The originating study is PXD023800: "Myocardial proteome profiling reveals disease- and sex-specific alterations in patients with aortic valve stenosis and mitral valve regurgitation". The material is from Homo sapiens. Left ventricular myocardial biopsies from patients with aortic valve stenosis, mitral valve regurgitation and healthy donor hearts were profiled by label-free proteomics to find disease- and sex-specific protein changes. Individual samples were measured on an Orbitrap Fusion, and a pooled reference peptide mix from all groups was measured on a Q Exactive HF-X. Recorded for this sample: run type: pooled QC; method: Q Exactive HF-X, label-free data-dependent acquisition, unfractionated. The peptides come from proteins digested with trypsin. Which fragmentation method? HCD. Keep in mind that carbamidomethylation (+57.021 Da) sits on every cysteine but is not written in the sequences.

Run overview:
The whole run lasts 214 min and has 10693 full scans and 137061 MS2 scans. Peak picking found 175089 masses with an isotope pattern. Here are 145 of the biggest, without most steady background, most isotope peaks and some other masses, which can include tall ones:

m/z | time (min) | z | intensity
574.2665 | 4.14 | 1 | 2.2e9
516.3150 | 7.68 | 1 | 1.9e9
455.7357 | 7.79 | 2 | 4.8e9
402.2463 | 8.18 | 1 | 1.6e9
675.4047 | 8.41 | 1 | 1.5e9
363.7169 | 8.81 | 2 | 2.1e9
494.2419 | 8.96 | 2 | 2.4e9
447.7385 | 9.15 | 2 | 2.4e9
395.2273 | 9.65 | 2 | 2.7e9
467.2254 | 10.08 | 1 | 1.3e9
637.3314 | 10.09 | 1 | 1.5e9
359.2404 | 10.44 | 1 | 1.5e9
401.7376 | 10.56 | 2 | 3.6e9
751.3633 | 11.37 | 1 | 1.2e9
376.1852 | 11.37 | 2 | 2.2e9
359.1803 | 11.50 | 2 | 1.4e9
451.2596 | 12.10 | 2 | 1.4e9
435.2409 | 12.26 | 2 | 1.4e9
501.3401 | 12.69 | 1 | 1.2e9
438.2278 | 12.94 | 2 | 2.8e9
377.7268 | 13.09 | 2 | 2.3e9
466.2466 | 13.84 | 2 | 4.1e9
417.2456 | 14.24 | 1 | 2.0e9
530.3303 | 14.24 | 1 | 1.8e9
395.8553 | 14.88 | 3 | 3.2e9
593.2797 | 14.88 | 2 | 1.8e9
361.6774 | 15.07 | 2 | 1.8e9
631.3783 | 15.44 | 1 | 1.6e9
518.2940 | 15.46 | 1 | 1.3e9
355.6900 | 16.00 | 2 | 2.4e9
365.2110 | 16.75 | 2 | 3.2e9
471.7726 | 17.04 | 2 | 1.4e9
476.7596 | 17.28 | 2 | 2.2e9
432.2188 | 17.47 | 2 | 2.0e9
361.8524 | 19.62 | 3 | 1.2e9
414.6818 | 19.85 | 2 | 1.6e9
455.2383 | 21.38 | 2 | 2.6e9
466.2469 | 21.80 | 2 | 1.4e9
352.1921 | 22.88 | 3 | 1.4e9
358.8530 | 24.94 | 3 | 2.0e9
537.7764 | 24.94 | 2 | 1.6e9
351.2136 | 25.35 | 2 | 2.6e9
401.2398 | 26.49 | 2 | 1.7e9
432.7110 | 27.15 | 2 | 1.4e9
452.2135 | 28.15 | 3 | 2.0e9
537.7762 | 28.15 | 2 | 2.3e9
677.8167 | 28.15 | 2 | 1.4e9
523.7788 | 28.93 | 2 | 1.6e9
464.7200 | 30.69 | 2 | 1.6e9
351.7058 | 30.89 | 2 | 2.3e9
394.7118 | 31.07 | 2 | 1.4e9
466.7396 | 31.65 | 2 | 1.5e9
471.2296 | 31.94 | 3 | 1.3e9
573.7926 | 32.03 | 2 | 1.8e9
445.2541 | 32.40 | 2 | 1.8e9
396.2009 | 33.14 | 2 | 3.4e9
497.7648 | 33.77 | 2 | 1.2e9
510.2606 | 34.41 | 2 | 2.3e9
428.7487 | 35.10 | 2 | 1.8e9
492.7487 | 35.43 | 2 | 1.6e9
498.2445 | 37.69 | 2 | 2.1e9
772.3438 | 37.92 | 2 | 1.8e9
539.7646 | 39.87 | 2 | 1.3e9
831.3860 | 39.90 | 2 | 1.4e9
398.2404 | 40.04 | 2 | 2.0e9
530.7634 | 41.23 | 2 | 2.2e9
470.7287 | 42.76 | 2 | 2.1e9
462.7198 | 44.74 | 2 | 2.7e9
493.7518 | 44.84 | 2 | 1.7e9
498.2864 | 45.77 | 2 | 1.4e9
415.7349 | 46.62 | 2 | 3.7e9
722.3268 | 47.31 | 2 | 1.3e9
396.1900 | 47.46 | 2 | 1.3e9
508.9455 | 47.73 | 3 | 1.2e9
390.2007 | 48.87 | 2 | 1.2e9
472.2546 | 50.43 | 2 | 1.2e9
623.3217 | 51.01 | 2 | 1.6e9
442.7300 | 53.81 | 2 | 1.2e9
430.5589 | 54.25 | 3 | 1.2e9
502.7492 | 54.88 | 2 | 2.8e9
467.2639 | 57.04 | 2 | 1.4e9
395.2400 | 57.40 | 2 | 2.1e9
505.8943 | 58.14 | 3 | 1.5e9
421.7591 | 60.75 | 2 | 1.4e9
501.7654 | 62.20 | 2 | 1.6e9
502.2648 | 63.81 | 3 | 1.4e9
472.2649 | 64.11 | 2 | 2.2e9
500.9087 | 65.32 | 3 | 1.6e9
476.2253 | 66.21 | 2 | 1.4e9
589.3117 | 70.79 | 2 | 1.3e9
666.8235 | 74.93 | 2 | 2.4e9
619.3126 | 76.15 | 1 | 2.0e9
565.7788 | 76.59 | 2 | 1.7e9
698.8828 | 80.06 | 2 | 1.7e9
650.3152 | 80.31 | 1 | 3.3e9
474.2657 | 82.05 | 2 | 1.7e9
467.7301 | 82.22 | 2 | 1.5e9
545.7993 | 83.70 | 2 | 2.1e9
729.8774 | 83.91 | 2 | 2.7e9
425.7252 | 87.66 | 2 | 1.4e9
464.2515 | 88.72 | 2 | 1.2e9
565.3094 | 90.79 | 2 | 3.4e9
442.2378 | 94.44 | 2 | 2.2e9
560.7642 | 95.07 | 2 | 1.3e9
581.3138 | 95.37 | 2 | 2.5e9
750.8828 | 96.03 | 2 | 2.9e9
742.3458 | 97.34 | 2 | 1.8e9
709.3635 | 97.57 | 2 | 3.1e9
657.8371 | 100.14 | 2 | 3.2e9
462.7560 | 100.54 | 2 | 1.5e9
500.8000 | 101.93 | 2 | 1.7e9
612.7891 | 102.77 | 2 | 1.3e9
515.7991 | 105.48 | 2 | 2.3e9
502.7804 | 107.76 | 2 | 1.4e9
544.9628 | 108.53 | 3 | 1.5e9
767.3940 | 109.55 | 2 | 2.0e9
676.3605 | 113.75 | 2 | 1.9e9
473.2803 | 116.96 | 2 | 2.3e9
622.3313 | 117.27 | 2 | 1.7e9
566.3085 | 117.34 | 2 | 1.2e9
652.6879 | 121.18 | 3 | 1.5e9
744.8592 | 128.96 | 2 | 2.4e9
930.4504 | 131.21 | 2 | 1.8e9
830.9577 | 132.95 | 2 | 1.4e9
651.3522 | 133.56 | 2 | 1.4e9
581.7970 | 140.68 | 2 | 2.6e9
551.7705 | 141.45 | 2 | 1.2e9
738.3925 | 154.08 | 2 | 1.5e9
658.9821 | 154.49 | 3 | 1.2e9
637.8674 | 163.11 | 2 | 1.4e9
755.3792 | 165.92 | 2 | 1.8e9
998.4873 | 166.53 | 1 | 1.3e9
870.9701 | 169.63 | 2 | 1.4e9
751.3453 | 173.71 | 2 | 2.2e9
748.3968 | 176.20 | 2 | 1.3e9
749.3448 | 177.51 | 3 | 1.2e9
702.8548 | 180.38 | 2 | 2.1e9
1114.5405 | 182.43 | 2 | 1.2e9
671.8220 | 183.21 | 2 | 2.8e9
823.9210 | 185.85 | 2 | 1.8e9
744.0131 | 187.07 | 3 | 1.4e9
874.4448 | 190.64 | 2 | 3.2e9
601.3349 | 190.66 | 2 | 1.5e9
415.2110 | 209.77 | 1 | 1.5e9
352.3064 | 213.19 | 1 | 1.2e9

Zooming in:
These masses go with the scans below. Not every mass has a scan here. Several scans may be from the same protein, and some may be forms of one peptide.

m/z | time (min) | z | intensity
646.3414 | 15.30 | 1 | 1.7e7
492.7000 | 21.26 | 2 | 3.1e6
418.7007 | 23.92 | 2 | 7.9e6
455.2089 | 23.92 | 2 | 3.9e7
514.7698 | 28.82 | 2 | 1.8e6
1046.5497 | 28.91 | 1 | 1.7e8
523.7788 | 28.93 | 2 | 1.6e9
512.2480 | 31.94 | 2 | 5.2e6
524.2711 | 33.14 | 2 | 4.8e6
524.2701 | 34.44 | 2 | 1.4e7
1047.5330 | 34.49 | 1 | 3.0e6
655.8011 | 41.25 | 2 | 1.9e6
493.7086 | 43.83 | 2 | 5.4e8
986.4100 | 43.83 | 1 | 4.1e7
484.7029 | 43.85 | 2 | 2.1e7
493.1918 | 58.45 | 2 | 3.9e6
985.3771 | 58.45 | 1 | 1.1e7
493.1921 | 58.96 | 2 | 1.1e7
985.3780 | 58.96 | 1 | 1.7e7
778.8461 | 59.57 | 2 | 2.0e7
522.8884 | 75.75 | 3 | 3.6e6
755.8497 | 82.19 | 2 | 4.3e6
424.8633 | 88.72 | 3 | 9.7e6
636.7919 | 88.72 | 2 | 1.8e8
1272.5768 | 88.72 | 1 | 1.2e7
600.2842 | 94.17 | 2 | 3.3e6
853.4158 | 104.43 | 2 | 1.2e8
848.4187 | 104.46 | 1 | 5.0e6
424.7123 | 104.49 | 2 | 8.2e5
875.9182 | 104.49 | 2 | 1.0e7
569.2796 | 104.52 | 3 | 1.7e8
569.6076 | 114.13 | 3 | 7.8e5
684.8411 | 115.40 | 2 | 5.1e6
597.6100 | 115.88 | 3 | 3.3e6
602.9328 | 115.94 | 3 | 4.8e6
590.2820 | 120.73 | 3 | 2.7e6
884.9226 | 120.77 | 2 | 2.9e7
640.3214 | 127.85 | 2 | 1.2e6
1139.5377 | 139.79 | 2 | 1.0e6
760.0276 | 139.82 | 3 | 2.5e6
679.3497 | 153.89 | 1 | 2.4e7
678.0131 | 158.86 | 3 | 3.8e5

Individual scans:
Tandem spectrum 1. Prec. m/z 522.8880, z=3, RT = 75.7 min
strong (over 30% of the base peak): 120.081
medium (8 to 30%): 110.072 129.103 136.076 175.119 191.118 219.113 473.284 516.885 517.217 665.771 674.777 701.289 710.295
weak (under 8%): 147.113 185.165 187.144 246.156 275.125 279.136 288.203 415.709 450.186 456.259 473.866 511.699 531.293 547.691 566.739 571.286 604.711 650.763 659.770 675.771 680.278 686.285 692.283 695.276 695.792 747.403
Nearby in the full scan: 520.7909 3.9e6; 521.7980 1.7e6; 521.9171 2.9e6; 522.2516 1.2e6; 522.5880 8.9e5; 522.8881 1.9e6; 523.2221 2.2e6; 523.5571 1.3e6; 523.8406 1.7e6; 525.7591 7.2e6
Assignment: FASEASGYQDNIAR + a calcium ion in place of two protons (+37.947 Da) (site open) (40%); else something else (60%)
From: Desmin (DES, P17661), if the peptide is right
Interpreted peaks: {"120.081": "imm. F", "136.076": "imm. Y", "175.119": "y1", "191.118": "a2", "219.113": "b2", "246.156": "y2", "450.186": "y7-H2O++", "456.259": "y4-NH3", "473.284": "y4", "473.866": "y13+++", "516.885": "p-H2O+++", "517.217": "p-NH3+++", "566.739": "y10++", "665.771": "y12-H2O++", "674.777": "y12++", "701.289": "y13-H2O++", "710.295": "y13++"}

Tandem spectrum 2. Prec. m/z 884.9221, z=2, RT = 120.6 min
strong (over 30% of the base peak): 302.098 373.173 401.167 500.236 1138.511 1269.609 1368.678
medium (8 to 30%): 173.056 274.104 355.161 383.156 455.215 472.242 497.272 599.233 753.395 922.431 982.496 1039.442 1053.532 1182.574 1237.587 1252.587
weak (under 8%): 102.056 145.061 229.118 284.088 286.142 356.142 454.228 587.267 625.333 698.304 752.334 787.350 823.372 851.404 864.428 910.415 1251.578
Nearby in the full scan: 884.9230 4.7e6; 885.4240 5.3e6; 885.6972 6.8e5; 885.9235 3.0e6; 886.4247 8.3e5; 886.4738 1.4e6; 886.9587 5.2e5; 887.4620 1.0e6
Assignment: DGEVVSEATQQQHEVL (99%)
From: Desmin (DES, P17661)
Interpreted peaks: {"102.056": "imm. E", "145.061": "a2", "173.056": "b2", "229.118": "int EV", "274.104": "a3", "284.088": "b3-H2O", "286.142": "int GEV", "302.098": "b3", "373.173": "a4", "383.156": "b4-H2O", "401.167": "b4", "472.242": "a5", "497.272": "y4", "500.236": "b5", "587.267": "b6", "625.333": "y5", "698.304": "b7-H2O", "753.395": "y6", "787.350": "b8", "864.428": "y7-NH3", "982.496": "y8", "1053.532": "y9", "1182.574": "y10", "1252.587": "y11-NH3", "1269.609": "y11", "1368.678": "y12"}

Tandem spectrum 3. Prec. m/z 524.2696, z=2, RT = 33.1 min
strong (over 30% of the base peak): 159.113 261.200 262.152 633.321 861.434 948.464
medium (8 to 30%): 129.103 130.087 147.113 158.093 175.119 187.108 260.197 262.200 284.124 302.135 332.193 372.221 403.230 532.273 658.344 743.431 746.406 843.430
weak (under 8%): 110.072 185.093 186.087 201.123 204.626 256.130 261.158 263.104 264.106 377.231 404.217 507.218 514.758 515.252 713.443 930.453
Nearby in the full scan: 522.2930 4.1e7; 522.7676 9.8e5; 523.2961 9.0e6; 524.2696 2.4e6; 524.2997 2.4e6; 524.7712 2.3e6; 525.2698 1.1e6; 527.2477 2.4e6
Assignment: VSDLTQ(deam)AANK (90%)
From: Desmin (DES, P17661)
Interpreted peaks: {"129.103": "y1-H2O", "130.087": "y1-NH3", "147.113": "y1", "158.093": "int AN-CO", "159.113": "a2", "186.087": "int AN", "187.108": "b2", "261.158": "y2", "284.124": "b3-H2O", "302.135": "b3", "332.193": "y3", "403.230": "y4", "532.273": "y5", "633.321": "y6", "746.406": "y7", "861.434": "y8", "930.453": "y9-H2O", "948.464": "y9"}

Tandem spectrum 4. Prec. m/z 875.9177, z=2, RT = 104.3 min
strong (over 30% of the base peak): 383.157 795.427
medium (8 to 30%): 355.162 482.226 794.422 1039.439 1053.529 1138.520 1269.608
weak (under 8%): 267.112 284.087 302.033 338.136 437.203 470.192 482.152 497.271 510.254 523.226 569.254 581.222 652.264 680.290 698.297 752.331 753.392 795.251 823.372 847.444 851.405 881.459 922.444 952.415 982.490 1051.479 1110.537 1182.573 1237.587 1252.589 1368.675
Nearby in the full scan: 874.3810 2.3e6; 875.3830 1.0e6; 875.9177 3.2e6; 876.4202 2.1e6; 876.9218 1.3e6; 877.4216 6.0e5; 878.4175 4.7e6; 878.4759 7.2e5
Relative to scan 2, the neutral mass is about 18.01 Da lighter. Shared peaks include scan 2's y4, y6, y8, y9, y10, y11 and y12. Moved by the same mass: scan 2's b3 to 284.087, b4 to 383.157, b5 to 482.226, b6 to 569.254.
Assignment: D(-h2o)GEVVSEATQQQHEVL (60%); else DGE(-h2o)VVSEATQQQHEVL (25%)
From: Desmin (DES, P17661)
Interpreted peaks, taking the likeliest candidate: {"284.087": "b3", "355.162": "a4", "383.157": "b4", "482.226": "b5", "497.271": "y4", "523.226": "int QQHE", "569.254": "b6", "680.290": "b7-H2O", "698.297": "b7", "752.331": "b14-NH3++", "753.392": "y6", "881.459": "y7", "982.490": "y8", "1053.529": "y9", "1182.573": "y10", "1252.589": "y11-NH3", "1269.608": "y11", "1368.675": "y12"}

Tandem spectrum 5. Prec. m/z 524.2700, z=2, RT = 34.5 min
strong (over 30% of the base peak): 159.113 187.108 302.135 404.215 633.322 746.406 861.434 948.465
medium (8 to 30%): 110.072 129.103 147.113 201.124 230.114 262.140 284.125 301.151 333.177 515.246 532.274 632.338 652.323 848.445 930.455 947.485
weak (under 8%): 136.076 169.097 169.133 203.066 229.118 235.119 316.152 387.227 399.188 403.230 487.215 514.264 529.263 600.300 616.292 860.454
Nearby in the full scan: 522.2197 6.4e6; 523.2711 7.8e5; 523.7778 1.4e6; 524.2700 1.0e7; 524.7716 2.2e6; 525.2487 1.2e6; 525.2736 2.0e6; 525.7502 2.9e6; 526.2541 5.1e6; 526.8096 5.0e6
The same precursor as scan 3. A modification may sit on another residue here, which would move the fragments between the two sites. Recurring here: scan 3's b2, b3, y1, y5, y6, y7, y8 and y9.
Assignment: VSDLTQAAN(deam)K (99%)
From: Desmin (DES, P17661)
Interpreted peaks: {"129.103": "y1-H2O", "147.113": "y1", "159.113": "a2", "169.097": "b2-H2O", "187.108": "b2", "201.124": "int DL-CO", "203.066": "int SD", "229.118": "int DL", "230.114": "int TQ", "262.140": "y2", "284.125": "b3-H2O", "301.151": "int TQA", "302.135": "b3", "316.152": "y3-NH3", "333.177": "y3", "404.215": "y4", "515.246": "y5-NH3", "532.274": "y5", "616.292": "y6-NH3", "633.322": "y6", "746.406": "y7", "861.434": "y8", "930.455": "y9-H2O", "948.465": "y9"}

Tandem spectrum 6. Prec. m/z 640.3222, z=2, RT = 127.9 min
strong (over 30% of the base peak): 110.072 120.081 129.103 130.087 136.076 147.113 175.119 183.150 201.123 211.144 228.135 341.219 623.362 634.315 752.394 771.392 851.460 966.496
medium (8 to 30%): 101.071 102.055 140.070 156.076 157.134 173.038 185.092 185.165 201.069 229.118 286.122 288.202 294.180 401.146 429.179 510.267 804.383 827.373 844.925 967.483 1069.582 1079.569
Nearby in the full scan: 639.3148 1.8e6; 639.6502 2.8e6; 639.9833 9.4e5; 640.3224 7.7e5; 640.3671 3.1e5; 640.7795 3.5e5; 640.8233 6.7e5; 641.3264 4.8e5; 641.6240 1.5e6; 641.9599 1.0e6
Assignment: no confident match

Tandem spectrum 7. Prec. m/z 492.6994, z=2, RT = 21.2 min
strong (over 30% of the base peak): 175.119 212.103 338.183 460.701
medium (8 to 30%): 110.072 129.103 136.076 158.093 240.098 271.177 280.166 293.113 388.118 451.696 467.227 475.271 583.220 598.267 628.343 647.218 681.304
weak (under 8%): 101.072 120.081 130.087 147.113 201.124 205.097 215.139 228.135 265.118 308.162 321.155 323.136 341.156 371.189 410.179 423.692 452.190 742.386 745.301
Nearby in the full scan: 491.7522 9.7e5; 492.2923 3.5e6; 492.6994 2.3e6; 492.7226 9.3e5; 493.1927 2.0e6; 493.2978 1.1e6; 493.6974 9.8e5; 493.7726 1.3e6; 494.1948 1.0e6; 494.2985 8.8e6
Assignment: QE(-h2o)M(ox)MEYR (85%); else something else (15%)
From: Desmin (DES, P17661)
Interpreted peaks: {"101.072": "a1", "136.076": "imm. Y", "158.093": "y1-NH3", "175.119": "y1", "212.103": "a2", "240.098": "b2", "321.155": "y2-NH3", "323.136": "b3-CH4SO", "338.183": "y2", "460.701": "p-CH4SO++", "467.227": "y3", "583.220": "b5-CH4SO", "598.267": "y4", "647.218": "b5", "681.304": "y5-CH4SO", "745.301": "y5"}

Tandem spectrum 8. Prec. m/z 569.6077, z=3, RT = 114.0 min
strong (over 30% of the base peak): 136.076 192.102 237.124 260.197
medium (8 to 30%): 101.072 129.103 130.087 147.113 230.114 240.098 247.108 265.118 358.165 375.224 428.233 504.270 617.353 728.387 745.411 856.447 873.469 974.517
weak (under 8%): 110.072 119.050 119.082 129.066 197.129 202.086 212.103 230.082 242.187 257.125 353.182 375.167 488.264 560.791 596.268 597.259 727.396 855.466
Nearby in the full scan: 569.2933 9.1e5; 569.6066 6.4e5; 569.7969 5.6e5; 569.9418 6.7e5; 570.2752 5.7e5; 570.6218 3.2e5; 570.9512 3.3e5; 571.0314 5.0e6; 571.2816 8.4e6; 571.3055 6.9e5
Assignment: GCFIFETFSLDEIK as its M+1 isotope (40%); else HQ(deam)IQSYTCEIDALK (5%); else something else (55%)
Interpreted peaks, taking the likeliest candidate: {"129.103": "y1-H2O", "130.087": "y1-NH3", "147.113": "y1", "242.187": "y2-H2O", "260.197": "y2", "504.270": "y4", "617.353": "y5"}

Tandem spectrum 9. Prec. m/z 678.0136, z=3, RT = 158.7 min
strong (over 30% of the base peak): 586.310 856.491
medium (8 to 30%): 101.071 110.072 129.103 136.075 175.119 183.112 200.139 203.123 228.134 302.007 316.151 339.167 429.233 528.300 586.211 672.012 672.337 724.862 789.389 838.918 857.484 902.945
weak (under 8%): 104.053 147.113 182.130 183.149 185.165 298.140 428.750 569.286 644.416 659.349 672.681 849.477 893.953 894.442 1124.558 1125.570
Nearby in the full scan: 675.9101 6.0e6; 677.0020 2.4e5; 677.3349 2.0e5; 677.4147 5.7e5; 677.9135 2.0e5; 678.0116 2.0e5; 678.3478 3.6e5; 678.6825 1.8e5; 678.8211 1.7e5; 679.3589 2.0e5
Assignment: QVQVEMDMSKPDLTAALR (90%)
From: Desmin (DES, P17661)
Interpreted peaks: {"101.071": "a1", "104.053": "imm. M", "175.119": "y1", "200.139": "a2", "228.134": "b2", "339.167": "b3-NH3", "428.750": "y8++", "644.416": "y6", "659.349": "y12++", "672.012": "p-H2O+++", "672.337": "p-NH3+++", "724.862": "y13++", "789.389": "y14++", "838.918": "y15++", "856.491": "y8", "893.953": "y16-H2O++", "894.442": "y16-NH3++", "902.945": "y16++"}

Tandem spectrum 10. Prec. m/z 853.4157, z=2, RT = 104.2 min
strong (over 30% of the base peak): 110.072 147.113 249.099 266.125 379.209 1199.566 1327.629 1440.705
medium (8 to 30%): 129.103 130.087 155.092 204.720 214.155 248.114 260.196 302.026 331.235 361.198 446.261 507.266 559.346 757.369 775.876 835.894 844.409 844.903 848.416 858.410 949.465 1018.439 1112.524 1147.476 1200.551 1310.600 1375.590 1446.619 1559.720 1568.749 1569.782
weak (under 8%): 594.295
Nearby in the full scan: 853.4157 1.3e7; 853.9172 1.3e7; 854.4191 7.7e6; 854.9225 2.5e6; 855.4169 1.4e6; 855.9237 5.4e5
Assignment: HQIQSYTCEIDALK (99%)
From: Desmin (DES, P17661)
Interpreted peaks: {"110.072": "imm. H", "129.103": "y1-H2O", "130.087": "y1-NH3", "147.113": "y1", "248.114": "b2-H2O", "249.099": "b2-NH3", "260.196": "y2", "266.125": "b2", "331.235": "y3", "361.198": "b3-H2O", "379.209": "b3", "446.261": "y4", "507.266": "b4", "559.346": "y5", "594.295": "b5", "757.369": "b6", "775.876": "y13-H2O++", "844.409": "p-H2O++", "844.903": "p-NH3++", "848.416": "y7", "858.410": "b7", "949.465": "y8", "1018.439": "b8", "1112.524": "y9", "1147.476": "b9", "1199.566": "y10", "1310.600": "y11-NH3", "1327.629": "y11", "1375.590": "b11", "1440.705": "y12", "1446.619": "b12", "1559.720": "b13", "1568.749": "y13"}

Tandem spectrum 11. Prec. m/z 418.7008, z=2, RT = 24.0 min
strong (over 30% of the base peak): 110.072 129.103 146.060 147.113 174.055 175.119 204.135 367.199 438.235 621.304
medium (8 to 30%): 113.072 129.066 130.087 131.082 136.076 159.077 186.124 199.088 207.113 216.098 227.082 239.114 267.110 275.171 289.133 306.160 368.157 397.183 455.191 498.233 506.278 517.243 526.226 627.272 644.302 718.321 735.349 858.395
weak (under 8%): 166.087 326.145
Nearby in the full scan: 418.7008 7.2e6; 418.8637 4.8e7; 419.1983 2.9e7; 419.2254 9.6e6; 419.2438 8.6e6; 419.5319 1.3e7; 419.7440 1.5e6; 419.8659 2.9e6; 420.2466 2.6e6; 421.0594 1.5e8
Assignment: TNDSLMR (99%)
From: Desmin (DES, P17661)
Interpreted peaks: {"175.119": "y1", "216.098": "b2", "289.133": "y2-NH3", "306.160": "y2", "506.278": "y4", "621.304": "y5", "718.321": "y6-NH3", "735.349": "y6"}

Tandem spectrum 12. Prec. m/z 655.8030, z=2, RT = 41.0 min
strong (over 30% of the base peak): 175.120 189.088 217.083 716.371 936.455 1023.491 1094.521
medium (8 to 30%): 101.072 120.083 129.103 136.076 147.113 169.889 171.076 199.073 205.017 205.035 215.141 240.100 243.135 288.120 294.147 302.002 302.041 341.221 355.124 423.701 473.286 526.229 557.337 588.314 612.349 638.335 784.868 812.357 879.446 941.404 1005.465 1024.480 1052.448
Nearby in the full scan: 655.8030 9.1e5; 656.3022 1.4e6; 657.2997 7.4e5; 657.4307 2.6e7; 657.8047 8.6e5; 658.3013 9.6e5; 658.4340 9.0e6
Assignment: SEASGYQDNIAR (99%)
From: Desmin (DES, P17661)
Interpreted peaks: {"101.072": "imm. Q", "136.076": "imm. Y", "175.120": "y1", "189.088": "a2", "199.073": "b2-H2O", "217.083": "b2", "288.120": "b3", "473.286": "y4", "588.314": "y5", "716.371": "y6", "879.446": "y7", "936.455": "y8", "1023.491": "y9", "1094.521": "y10"}

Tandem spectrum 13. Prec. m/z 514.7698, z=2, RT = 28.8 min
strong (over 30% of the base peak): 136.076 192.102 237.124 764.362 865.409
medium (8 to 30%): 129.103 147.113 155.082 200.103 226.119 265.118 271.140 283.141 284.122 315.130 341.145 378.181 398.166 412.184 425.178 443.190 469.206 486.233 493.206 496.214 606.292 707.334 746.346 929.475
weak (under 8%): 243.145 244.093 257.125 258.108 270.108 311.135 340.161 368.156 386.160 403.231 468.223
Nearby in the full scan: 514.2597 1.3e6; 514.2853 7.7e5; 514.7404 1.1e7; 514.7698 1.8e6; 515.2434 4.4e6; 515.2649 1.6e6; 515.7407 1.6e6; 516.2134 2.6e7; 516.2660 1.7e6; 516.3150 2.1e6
Assignment: VSDLT(-h2o)QAANK (15%); else VSD(-h2o)LTQAANK (15%); else VS(-h2o)DLTQAANK (5%); else something else (65%)
From: Desmin (DES, P17661), if the peptide is right
Interpreted peaks, taking the likeliest candidate: {"129.103": "y1-H2O", "147.113": "y1", "243.145": "y2-H2O", "284.122": "b3-H2O", "403.231": "y4", "865.409": "b9-NH3", "929.475": "y9"}

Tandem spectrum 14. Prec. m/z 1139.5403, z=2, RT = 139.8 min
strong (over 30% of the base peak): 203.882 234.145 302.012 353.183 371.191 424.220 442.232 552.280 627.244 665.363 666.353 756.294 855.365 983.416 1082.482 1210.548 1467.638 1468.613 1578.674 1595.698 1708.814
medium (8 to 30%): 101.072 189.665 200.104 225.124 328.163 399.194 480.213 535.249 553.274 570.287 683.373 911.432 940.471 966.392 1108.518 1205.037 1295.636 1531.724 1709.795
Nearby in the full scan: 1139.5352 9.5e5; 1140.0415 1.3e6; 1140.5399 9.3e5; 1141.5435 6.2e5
Assignment: ELQAQLQEQQVQVEM(ox)DMSK (95%); else ELQAQLQEQQVQVEMDM(ox)SK (5%)
From: Desmin (DES, P17661)
Interpreted peaks, taking the likeliest candidate: {"101.072": "imm. Q", "200.104": "int QA", "225.124": "b2-H2O", "234.145": "y2", "328.163": "int QAQ", "353.183": "b3-H2O", "371.191": "b3", "424.220": "b4-H2O", "442.232": "b4", "480.213": "y4", "552.280": "b5-H2O", "570.287": "b5", "627.244": "y5", "665.363": "b6-H2O", "666.353": "b6-NH3", "683.373": "b6", "756.294": "y6", "855.365": "y7", "940.471": "b8", "966.392": "y8-NH3", "983.416": "y8", "1082.482": "y9", "1210.548": "y10", "1295.636": "b11", "1467.638": "y12", "1578.674": "y13-NH3", "1595.698": "y13", "1708.814": "y14"}

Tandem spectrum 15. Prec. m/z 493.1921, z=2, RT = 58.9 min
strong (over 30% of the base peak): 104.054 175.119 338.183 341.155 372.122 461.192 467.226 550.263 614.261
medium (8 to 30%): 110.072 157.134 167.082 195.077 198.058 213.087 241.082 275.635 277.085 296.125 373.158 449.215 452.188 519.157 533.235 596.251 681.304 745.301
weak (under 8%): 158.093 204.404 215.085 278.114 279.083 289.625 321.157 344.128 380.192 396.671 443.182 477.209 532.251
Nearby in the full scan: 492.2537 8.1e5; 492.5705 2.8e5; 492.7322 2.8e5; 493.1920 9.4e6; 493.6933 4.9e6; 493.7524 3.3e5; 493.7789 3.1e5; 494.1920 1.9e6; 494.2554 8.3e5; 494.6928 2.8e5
Relative to scan 7, the neutral mass is about 0.99 Da heavier. Recurring here: scan 7's y1, y2, y3 and y5. Moved by the same mass: scan 7's b2 to 241.082.
Assignment: (pyro)-QEMM(ox)EYR (99%)
From: Desmin (DES, P17661)
Interpreted peaks: {"104.054": "imm. M", "158.093": "y1-NH3", "175.119": "y1", "213.087": "a2", "241.082": "b2", "277.085": "int M(ox)E", "279.083": "int MM(ox)", "321.157": "y2-NH3", "338.183": "y2", "341.155": "y5-CH4SO++", "344.128": "a3", "372.122": "b3", "373.158": "y5++", "449.215": "y3-H2O", "461.192": "p-CH4SO++", "467.226": "y3", "519.157": "b4", "550.263": "y4-CH4SO", "596.251": "y4-H2O", "614.261": "y4", "681.304": "y5-CH4SO", "745.301": "y5"}

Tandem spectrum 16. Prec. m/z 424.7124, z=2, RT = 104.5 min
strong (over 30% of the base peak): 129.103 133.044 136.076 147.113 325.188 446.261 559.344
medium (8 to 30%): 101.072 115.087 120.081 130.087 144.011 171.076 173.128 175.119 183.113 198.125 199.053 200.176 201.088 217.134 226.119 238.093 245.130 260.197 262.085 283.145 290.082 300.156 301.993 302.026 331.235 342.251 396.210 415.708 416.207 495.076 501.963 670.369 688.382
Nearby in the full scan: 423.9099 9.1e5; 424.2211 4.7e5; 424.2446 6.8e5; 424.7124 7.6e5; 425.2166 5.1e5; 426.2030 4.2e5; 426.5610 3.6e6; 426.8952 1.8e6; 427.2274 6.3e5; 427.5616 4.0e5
Compared with scan 10, this peptide measures about 857.41 Da lighter. Recurring here: that scan's y1, y2, y3, y4 and y5.
Assignment: CEIDALK (99%)
From: Desmin (DES, P17661)
Interpreted peaks: {"129.103": "y1-H2O", "130.087": "y1-NH3", "133.044": "a1", "147.113": "y1", "260.197": "y2", "262.085": "a2", "290.082": "b2", "300.156": "int IDA", "331.235": "y3", "415.708": "p-H2O++", "416.207": "p-NH3++", "446.261": "y4", "559.344": "y5", "670.369": "y6-H2O", "688.382": "y6"}

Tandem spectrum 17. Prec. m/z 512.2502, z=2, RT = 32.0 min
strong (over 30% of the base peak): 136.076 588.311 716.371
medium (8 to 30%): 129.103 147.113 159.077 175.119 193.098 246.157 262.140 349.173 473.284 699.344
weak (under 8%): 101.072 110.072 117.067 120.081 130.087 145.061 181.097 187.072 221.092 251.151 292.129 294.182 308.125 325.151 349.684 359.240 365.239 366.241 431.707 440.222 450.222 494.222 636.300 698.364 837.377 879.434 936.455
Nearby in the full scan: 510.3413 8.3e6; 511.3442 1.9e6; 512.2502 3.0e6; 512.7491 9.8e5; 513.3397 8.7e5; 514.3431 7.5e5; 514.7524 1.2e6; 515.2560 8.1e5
Compared with scan 12, this peptide measures about 287.11 Da lighter. Shared peaks include that scan's y1, y4, y5, y6, y7 and y8.
Assignment: SGYQDNIAR (90%)
From: Desmin (DES, P17661)
Interpreted peaks: {"101.072": "imm. Q", "117.067": "a2", "136.076": "imm. Y", "145.061": "b2", "175.119": "y1", "193.098": "int GY-CO", "221.092": "int GY", "246.157": "y2", "292.129": "int YQ", "308.125": "b3", "349.684": "y6-H2O++", "359.240": "y3", "431.707": "y7-NH3++", "440.222": "y7++", "473.284": "y4", "588.311": "y5", "698.364": "y6-H2O", "699.344": "y6-NH3", "716.371": "y6", "879.434": "y7", "936.455": "y8"}

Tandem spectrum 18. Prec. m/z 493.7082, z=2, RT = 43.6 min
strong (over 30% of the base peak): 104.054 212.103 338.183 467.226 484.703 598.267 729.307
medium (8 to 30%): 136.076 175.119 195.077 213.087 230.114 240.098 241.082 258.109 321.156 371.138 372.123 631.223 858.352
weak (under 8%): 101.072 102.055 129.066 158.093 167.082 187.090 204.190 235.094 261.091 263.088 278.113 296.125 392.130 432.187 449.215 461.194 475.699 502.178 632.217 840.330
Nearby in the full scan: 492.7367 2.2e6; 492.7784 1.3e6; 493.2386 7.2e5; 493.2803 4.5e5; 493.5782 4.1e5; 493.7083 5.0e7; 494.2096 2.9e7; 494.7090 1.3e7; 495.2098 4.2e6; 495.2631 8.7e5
Relative to scan 15, the neutral mass is about 1.03 Da heavier. Shared peaks include scan 15's y1, y2 and y3.
Assignment: QEMMEYR (99%)
From: Desmin (DES, P17661)
Interpreted peaks: {"101.072": "a1", "102.055": "imm. E", "104.054": "imm. M", "136.076": "imm. Y", "158.093": "y1-NH3", "175.119": "y1", "230.114": "a2", "235.094": "int MM-CO", "240.098": "b2-H2O", "241.082": "b2-NH3", "258.109": "b2", "261.091": "int EM", "263.088": "int MM", "321.156": "y2-NH3", "338.183": "y2", "371.138": "b3-H2O", "372.123": "b3-NH3", "392.130": "int EMM", "449.215": "y3-H2O", "467.226": "y3", "484.703": "p-H2O++", "502.178": "b4-H2O", "598.267": "y4", "631.223": "b5-H2O", "729.307": "y5", "858.352": "y6"}

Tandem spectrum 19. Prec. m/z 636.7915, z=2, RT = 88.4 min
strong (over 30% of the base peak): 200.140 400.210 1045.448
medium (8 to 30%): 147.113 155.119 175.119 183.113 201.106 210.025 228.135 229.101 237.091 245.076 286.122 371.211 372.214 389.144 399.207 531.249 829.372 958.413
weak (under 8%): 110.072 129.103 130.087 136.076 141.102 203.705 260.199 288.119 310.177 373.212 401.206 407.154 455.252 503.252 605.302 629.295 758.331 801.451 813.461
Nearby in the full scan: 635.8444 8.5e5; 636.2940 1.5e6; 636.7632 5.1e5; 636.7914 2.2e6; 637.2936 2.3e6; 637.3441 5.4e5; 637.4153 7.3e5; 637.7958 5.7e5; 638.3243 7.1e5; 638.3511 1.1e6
Assignment: NISEAEEW(kyn)YK (85%); else something else (15%)
From: Desmin (DES, P17661)
Interpreted peaks: {"129.103": "y1-H2O", "130.087": "y1-NH3", "136.076": "imm. Y", "147.113": "y1", "200.140": "a2", "228.135": "b2", "288.119": "int SEA", "310.177": "y2", "401.206": "int ISEA", "629.295": "y4", "758.331": "y5", "829.372": "y6", "958.413": "y7", "1045.448": "y8"}

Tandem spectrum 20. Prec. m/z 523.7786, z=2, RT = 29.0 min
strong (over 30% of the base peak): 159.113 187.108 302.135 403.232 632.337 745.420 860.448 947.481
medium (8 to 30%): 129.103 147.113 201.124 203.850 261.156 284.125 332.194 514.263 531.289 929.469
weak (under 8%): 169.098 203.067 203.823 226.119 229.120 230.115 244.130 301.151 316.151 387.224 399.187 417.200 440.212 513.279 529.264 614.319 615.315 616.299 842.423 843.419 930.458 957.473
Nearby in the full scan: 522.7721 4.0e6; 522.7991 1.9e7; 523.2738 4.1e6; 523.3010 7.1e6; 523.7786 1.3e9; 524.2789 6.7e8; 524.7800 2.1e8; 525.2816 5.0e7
Relative to scan 3, this peptide measures about 0.98 Da lighter. The peaks in common include scan 3's b2, b3, y1, y2, y3 and y4. Moved by the same mass: scan 3's y5 to 531.289, y6 to 632.337, y7 to 745.420, y8 to 860.448, y9 to 947.481.
Assignment: VSDLTQAANK (99%)
From: Desmin (DES, P17661)
Interpreted peaks: {"129.103": "y1-H2O", "147.113": "y1", "159.113": "a2", "169.098": "b2-H2O", "187.108": "b2", "201.124": "int DL-CO", "203.067": "int SD", "229.120": "int DL", "230.115": "int TQ", "244.130": "y2-NH3", "261.156": "y2", "284.125": "b3-H2O", "301.151": "int TQA", "302.135": "b3", "316.151": "int SDL", "332.194": "y3", "403.232": "y4", "417.200": "int SDLT", "514.263": "y5-NH3", "531.289": "y5", "615.315": "y6-NH3", "632.337": "y6", "745.420": "y7", "843.419": "y8-NH3", "860.448": "y8", "929.469": "y9-H2O", "930.458": "y9-NH3", "947.481": "y9"}

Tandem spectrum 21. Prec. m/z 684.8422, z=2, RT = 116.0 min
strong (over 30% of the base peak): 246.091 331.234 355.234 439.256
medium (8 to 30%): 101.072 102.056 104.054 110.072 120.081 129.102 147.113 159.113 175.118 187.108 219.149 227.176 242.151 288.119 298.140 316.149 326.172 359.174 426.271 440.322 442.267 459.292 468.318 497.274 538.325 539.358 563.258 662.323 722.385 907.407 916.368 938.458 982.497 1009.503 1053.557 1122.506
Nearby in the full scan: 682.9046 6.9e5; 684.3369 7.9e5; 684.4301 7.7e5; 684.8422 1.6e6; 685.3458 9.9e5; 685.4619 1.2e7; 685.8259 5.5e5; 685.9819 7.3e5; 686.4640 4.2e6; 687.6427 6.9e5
Relative to scan 2, this peptide measures about 400.16 Da lighter. Shared peaks include scan 2's y4 and y8. Moved by the same mass: that scan's b6 to 187.108 (b2 here).
Assignment: VSEATQQQHEVL (85%); else something else (15%)
From: Desmin (DES, P17661)
Interpreted peaks: {"101.072": "imm. Q", "102.056": "imm. E", "110.072": "imm. H", "159.113": "a2", "187.108": "b2", "298.140": "b3-H2O", "316.149": "b3", "497.274": "y4", "982.497": "y8"}

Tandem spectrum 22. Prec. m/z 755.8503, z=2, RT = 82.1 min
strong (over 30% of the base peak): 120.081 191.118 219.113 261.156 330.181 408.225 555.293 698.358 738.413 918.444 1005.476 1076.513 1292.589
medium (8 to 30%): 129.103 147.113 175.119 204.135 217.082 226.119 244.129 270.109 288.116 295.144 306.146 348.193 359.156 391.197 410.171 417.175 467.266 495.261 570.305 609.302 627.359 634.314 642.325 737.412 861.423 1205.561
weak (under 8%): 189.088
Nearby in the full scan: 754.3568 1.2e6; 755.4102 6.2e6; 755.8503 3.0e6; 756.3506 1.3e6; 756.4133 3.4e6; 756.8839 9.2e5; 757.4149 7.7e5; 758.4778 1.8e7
Assignment: FASEASGYQD(-h2o)NIAR (85%); else something else (15%)
From: Desmin (DES, P17661)
Interpreted peaks: {"120.081": "imm. F", "175.119": "y1", "189.088": "int SE-CO", "191.118": "a2", "217.082": "int SE", "219.113": "b2", "306.146": "b3", "359.156": "int ASEA", "417.175": "b4-H2O", "570.305": "y5", "698.358": "y6", "861.423": "y7", "918.444": "y8", "1005.476": "y9", "1076.513": "y10", "1205.561": "y11", "1292.589": "y12"}

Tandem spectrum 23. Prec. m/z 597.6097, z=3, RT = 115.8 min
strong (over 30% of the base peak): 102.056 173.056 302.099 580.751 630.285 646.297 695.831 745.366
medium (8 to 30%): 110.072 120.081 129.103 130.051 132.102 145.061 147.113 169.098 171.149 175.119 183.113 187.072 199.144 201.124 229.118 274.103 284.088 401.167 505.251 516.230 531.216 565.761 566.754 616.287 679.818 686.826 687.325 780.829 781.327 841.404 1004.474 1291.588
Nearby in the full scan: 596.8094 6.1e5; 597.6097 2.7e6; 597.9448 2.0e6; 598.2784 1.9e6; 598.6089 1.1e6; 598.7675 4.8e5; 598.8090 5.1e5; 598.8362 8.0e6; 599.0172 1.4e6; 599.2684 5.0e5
Assignment: DGEVVSEATQQQHEVL with a sodium ion in place of a proton (+21.982 Da) (unlocalised) (40%); else something else (60%)
From: Desmin (DES, P17661), if the peptide is right
Interpreted peaks: {"102.056": "imm. E", "110.072": "imm. H", "132.102": "y1", "145.061": "a2", "171.149": "int VV-CO", "173.056": "b2", "187.072": "int GE", "199.144": "int VV", "201.124": "int EV-CO", "229.118": "int EV", "274.103": "a3", "284.088": "b3-H2O", "302.099": "b3", "401.167": "b4", "630.285": "y5-NH3", "646.297": "y11++", "686.826": "y12-H2O++", "687.325": "y12-NH3++", "695.831": "y12++", "745.366": "y13++", "780.829": "b14++", "781.327": "b14++ isotope", "1004.474": "y8", "1291.588": "y11"}

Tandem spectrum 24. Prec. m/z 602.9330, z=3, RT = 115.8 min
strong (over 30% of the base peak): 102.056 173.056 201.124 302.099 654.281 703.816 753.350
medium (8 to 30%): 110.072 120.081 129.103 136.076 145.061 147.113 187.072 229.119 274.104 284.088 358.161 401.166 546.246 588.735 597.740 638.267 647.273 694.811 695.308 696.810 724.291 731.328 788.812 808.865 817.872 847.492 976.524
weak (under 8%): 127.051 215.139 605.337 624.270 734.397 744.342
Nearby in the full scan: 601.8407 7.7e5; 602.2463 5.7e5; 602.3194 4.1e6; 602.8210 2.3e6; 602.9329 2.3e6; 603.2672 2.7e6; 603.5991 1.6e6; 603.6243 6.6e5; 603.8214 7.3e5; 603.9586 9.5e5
Assignment: DGEVVSEATQQQHEVL plus a calcium ion in place of two protons (+37.947 Da), site not determined (40%); else something else (60%)
From: Desmin (DES, P17661), if the peptide is right
Interpreted peaks: {"102.056": "imm. E", "110.072": "imm. H", "145.061": "a2", "173.056": "b2", "187.072": "int GE", "201.124": "int EV-CO", "229.119": "int EV", "274.104": "a3", "284.088": "b3-H2O", "302.099": "b3", "401.166": "b4", "654.281": "y11++", "694.811": "y12-H2O++", "695.308": "y12-NH3++", "703.816": "y12++", "724.291": "b13++", "744.342": "y13-H2O++", "753.350": "y13++", "788.812": "b14++", "808.865": "y14-H2O++", "817.872": "y14++"}

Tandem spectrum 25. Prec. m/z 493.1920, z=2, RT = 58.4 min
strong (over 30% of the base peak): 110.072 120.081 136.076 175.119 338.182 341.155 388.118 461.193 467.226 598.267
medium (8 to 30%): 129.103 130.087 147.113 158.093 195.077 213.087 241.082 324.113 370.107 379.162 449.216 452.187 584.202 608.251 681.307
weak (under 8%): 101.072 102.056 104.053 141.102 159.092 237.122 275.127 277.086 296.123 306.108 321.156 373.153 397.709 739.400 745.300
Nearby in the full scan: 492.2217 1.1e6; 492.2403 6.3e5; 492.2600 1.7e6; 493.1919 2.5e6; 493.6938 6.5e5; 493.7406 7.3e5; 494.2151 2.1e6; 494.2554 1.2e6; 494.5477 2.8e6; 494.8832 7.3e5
Same precursor as scan 15. A modification may sit on another residue here, which would move the fragments between the two sites. Shared peaks include that scan's b2, y1, y2, y3, y5 and y5++.
Assignment: (pyro)-QEM(ox)MEYR (99%)
From: Desmin (DES, P17661)
Interpreted peaks: {"101.072": "imm. Q", "102.056": "imm. E", "104.053": "imm. M", "136.076": "imm. Y", "158.093": "y1-NH3", "175.119": "y1", "213.087": "a2", "241.082": "b2", "277.086": "int EM(ox)", "321.156": "y2-NH3", "338.182": "y2", "341.155": "y5-CH4SO++", "370.107": "b3-H2O", "373.153": "y5++", "388.118": "b3", "449.216": "y3-H2O", "461.193": "p-CH4SO++", "467.226": "y3", "584.202": "b5-CH4SO", "598.267": "y4", "681.307": "y5-CH4SO", "745.300": "y5"}

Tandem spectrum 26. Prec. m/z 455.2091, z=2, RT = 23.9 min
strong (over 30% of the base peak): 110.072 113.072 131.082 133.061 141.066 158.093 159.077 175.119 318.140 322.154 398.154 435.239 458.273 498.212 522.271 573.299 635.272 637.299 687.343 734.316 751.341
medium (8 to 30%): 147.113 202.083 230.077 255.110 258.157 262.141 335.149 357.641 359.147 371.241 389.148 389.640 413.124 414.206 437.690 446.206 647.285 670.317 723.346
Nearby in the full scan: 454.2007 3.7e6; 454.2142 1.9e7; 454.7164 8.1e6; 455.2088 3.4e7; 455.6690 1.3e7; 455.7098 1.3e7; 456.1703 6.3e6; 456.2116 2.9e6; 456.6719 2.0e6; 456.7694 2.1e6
Assignment: GTNDSLM(ox)R (99%)
From: Desmin (DES, P17661)
Interpreted peaks: {"131.082": "a2", "141.066": "b2-H2O", "158.093": "y1-NH3", "159.077": "b2", "175.119": "y1", "202.083": "int ND-CO", "230.077": "int ND", "255.110": "b3-H2O", "258.157": "y2-CH4SO", "322.154": "y2", "371.241": "y3-CH4SO", "435.239": "y3", "446.206": "p-H2O++", "458.273": "y4-CH4SO", "522.271": "y4", "573.299": "y5-CH4SO", "637.299": "y5", "687.343": "y6-CH4SO", "734.316": "y6-NH3", "751.341": "y6"}

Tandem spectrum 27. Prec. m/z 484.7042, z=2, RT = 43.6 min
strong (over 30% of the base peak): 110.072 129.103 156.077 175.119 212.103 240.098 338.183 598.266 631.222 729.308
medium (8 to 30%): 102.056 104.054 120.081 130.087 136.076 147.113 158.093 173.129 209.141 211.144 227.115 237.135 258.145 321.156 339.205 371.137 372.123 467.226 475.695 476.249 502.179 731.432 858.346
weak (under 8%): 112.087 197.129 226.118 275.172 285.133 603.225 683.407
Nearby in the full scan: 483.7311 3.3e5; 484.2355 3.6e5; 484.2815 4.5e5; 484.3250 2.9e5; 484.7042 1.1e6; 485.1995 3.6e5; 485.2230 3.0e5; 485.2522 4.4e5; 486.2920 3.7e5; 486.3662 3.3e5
Against scan 7, this peptide measures about 15.99 Da lighter. Shared peaks include scan 7's b2, y1, y2, y3 and y4. Moved by the same mass: that scan's b5 to 631.222, y5 to 729.308.
Assignment: QE(-h2o)MMEYR (75%); else something else (25%)
From: Desmin (DES, P17661), if the peptide is right
Interpreted peaks: {"102.056": "imm. E", "104.054": "imm. M", "112.087": "imm. R-NH3", "136.076": "imm. Y", "158.093": "y1-NH3", "175.119": "y1", "212.103": "a2", "240.098": "b2", "321.156": "y2-NH3", "338.183": "y2", "371.137": "b3", "467.226": "y3", "475.695": "p-H2O++", "502.179": "b4", "598.266": "y4", "603.225": "a5", "631.222": "b5", "729.308": "y5"}

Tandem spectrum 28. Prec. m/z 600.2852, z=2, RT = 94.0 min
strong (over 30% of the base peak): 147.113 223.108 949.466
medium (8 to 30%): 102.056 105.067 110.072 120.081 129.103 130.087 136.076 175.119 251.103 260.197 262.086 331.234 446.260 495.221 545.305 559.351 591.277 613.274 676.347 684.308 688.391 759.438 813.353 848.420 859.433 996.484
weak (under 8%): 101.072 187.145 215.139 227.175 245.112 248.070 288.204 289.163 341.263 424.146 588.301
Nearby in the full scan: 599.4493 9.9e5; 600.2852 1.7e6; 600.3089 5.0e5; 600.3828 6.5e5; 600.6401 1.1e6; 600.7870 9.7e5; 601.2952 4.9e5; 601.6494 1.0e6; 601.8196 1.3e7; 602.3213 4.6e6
Compared with scan 16, the neutral mass is about 351.15 Da heavier. Shared peaks include scan 16's y1, y2, y3, y4, y5 and y6.
Assignment: SYTCEIDALK (99%)
From: Desmin (DES, P17661)
Interpreted peaks: {"102.056": "imm. E", "129.103": "y1-H2O", "130.087": "y1-NH3", "136.076": "imm. Y", "147.113": "y1", "223.108": "a2", "251.103": "b2", "260.197": "y2", "262.086": "int TC", "331.234": "y3", "446.260": "y4", "559.351": "y5", "591.277": "p-H2O++", "688.391": "y6", "848.420": "y7", "949.466": "y8"}

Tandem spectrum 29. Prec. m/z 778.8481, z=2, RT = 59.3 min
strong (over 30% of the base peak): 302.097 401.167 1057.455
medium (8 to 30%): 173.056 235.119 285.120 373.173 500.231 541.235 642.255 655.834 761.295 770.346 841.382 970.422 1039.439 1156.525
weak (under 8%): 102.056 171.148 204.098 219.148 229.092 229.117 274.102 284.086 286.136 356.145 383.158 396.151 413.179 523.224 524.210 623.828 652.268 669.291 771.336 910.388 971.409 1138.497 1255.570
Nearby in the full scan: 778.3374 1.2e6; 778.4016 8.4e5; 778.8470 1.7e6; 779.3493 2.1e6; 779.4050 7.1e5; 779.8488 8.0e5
Against scan 2, this peptide measures about 212.15 Da lighter. Recurring here: scan 2's b2, b3, b4 and b5. Shifted by that mass: that scan's y4 to 285.120 (y2 here), y5 to 413.179 (y3 here), y6 to 541.235 (y4 here), y8 to 770.346 (y6 here), y9 to 841.382 (y7 here).
Assignment: DGEVVSEATQQQHE (99%)
From: Desmin (DES, P17661)
Interpreted peaks: {"102.056": "imm. E", "173.056": "b2", "229.117": "int EV", "274.102": "a3", "284.086": "b3-H2O", "285.120": "y2", "302.097": "b3", "373.173": "a4", "383.158": "b4-H2O", "396.151": "y3-NH3", "401.167": "b4", "413.179": "y3", "500.231": "b5", "523.224": "y4-H2O", "524.210": "y4-NH3", "541.235": "y4", "652.268": "y5-NH3", "669.291": "y5", "770.346": "y6", "841.382": "y7", "970.422": "y8", "1039.439": "y9-H2O", "1057.455": "y9", "1156.525": "y10"}

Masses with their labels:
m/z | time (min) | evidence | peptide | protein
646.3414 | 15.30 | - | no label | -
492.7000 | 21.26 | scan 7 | QE(-h2o)M(ox)MEYR | DES
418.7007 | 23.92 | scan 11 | TNDSLMR | DES
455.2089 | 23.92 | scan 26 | GTNDSLM(ox)R | DES
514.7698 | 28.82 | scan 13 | VSDLT(-h2o)QAANK (only a guess) | DES, if the peptide is right
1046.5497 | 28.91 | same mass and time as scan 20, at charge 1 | VSDLTQAANK | DES
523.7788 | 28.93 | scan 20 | VSDLTQAANK | DES
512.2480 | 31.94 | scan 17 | SGYQDNIAR | DES
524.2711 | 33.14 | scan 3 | VSDLTQ(deam)AANK | DES
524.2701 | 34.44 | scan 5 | VSDLTQAAN(deam)K | DES
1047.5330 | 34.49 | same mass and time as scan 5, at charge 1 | VSDLTQAAN(deam)K | DES
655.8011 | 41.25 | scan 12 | SEASGYQDNIAR | DES
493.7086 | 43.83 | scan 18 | QEMMEYR | DES
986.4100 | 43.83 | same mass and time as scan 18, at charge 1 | QEMMEYR | DES
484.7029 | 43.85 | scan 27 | QE(-h2o)MMEYR (uncertain) | DES, if the peptide is right
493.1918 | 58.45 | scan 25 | (pyro)-QEM(ox)MEYR | DES
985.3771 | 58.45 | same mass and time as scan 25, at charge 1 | (pyro)-QEM(ox)MEYR | DES
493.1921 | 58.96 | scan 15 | (pyro)-QEMM(ox)EYR | DES
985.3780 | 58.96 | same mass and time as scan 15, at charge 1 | (pyro)-QEMM(ox)EYR | DES
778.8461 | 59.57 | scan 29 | DGEVVSEATQQQHE | DES
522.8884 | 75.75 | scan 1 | FASEASGYQDNIAR + a calcium ion in place of two protons (+37.947 Da) (site open) (only a guess) | DES, if the peptide is right
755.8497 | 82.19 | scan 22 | FASEASGYQD(-h2o)NIAR | DES
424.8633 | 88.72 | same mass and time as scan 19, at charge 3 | NISEAEEW(kyn)YK | DES
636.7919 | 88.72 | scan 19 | NISEAEEW(kyn)YK | DES
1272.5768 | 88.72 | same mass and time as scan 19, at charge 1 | NISEAEEW(kyn)YK | DES
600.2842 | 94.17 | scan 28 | SYTCEIDALK | DES
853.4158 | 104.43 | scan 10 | HQIQSYTCEIDALK | DES
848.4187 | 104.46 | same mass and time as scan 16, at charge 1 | CEIDALK | DES
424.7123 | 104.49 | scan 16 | CEIDALK | DES
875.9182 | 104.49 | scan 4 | D(-h2o)GEVVSEATQQQHEVL (site uncertain) | DES
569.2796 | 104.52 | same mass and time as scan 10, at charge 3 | HQIQSYTCEIDALK | DES
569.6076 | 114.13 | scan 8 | GCFIFETFSLDEIK as its M+1 isotope (only a guess) | -
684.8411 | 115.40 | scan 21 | VSEATQQQHEVL | DES
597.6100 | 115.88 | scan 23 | DGEVVSEATQQQHEVL + a sodium ion in place of a proton (+21.982 Da) (site open) (only a guess) | DES, if the peptide is right
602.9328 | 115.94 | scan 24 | DGEVVSEATQQQHEVL, carrying a calcium ion in place of two protons (+37.947 Da) at an undetermined site (only a guess) | DES, if the peptide is right
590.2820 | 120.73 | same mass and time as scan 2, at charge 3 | DGEVVSEATQQQHEVL | DES
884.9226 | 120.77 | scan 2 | DGEVVSEATQQQHEVL | DES
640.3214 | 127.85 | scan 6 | no label | -
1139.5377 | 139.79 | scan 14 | ELQAQLQEQQVQVEM(ox)DMSK (site uncertain) | DES
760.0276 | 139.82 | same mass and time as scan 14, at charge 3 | ELQAQLQEQQVQVEM(ox)DMSK (site uncertain) | DES
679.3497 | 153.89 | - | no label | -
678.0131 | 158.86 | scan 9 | QVQVEMDMSKPDLTAALR | DES

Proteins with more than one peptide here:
- Scans 2, 3, 4, 5, 7, 9, 10, 11, 12, 14, 15, 16, 17, 18, 19, 20, 21, 22, 25, 26, 28 and 29: 16 peptides of Desmin (DES, P17661). These scans cover residues 249-275, 288-297, 300-309, 319-347, 356-369 and 455-470 of its 470 residues. Scans 1, 13, 23, 24 and 27 may belong here too.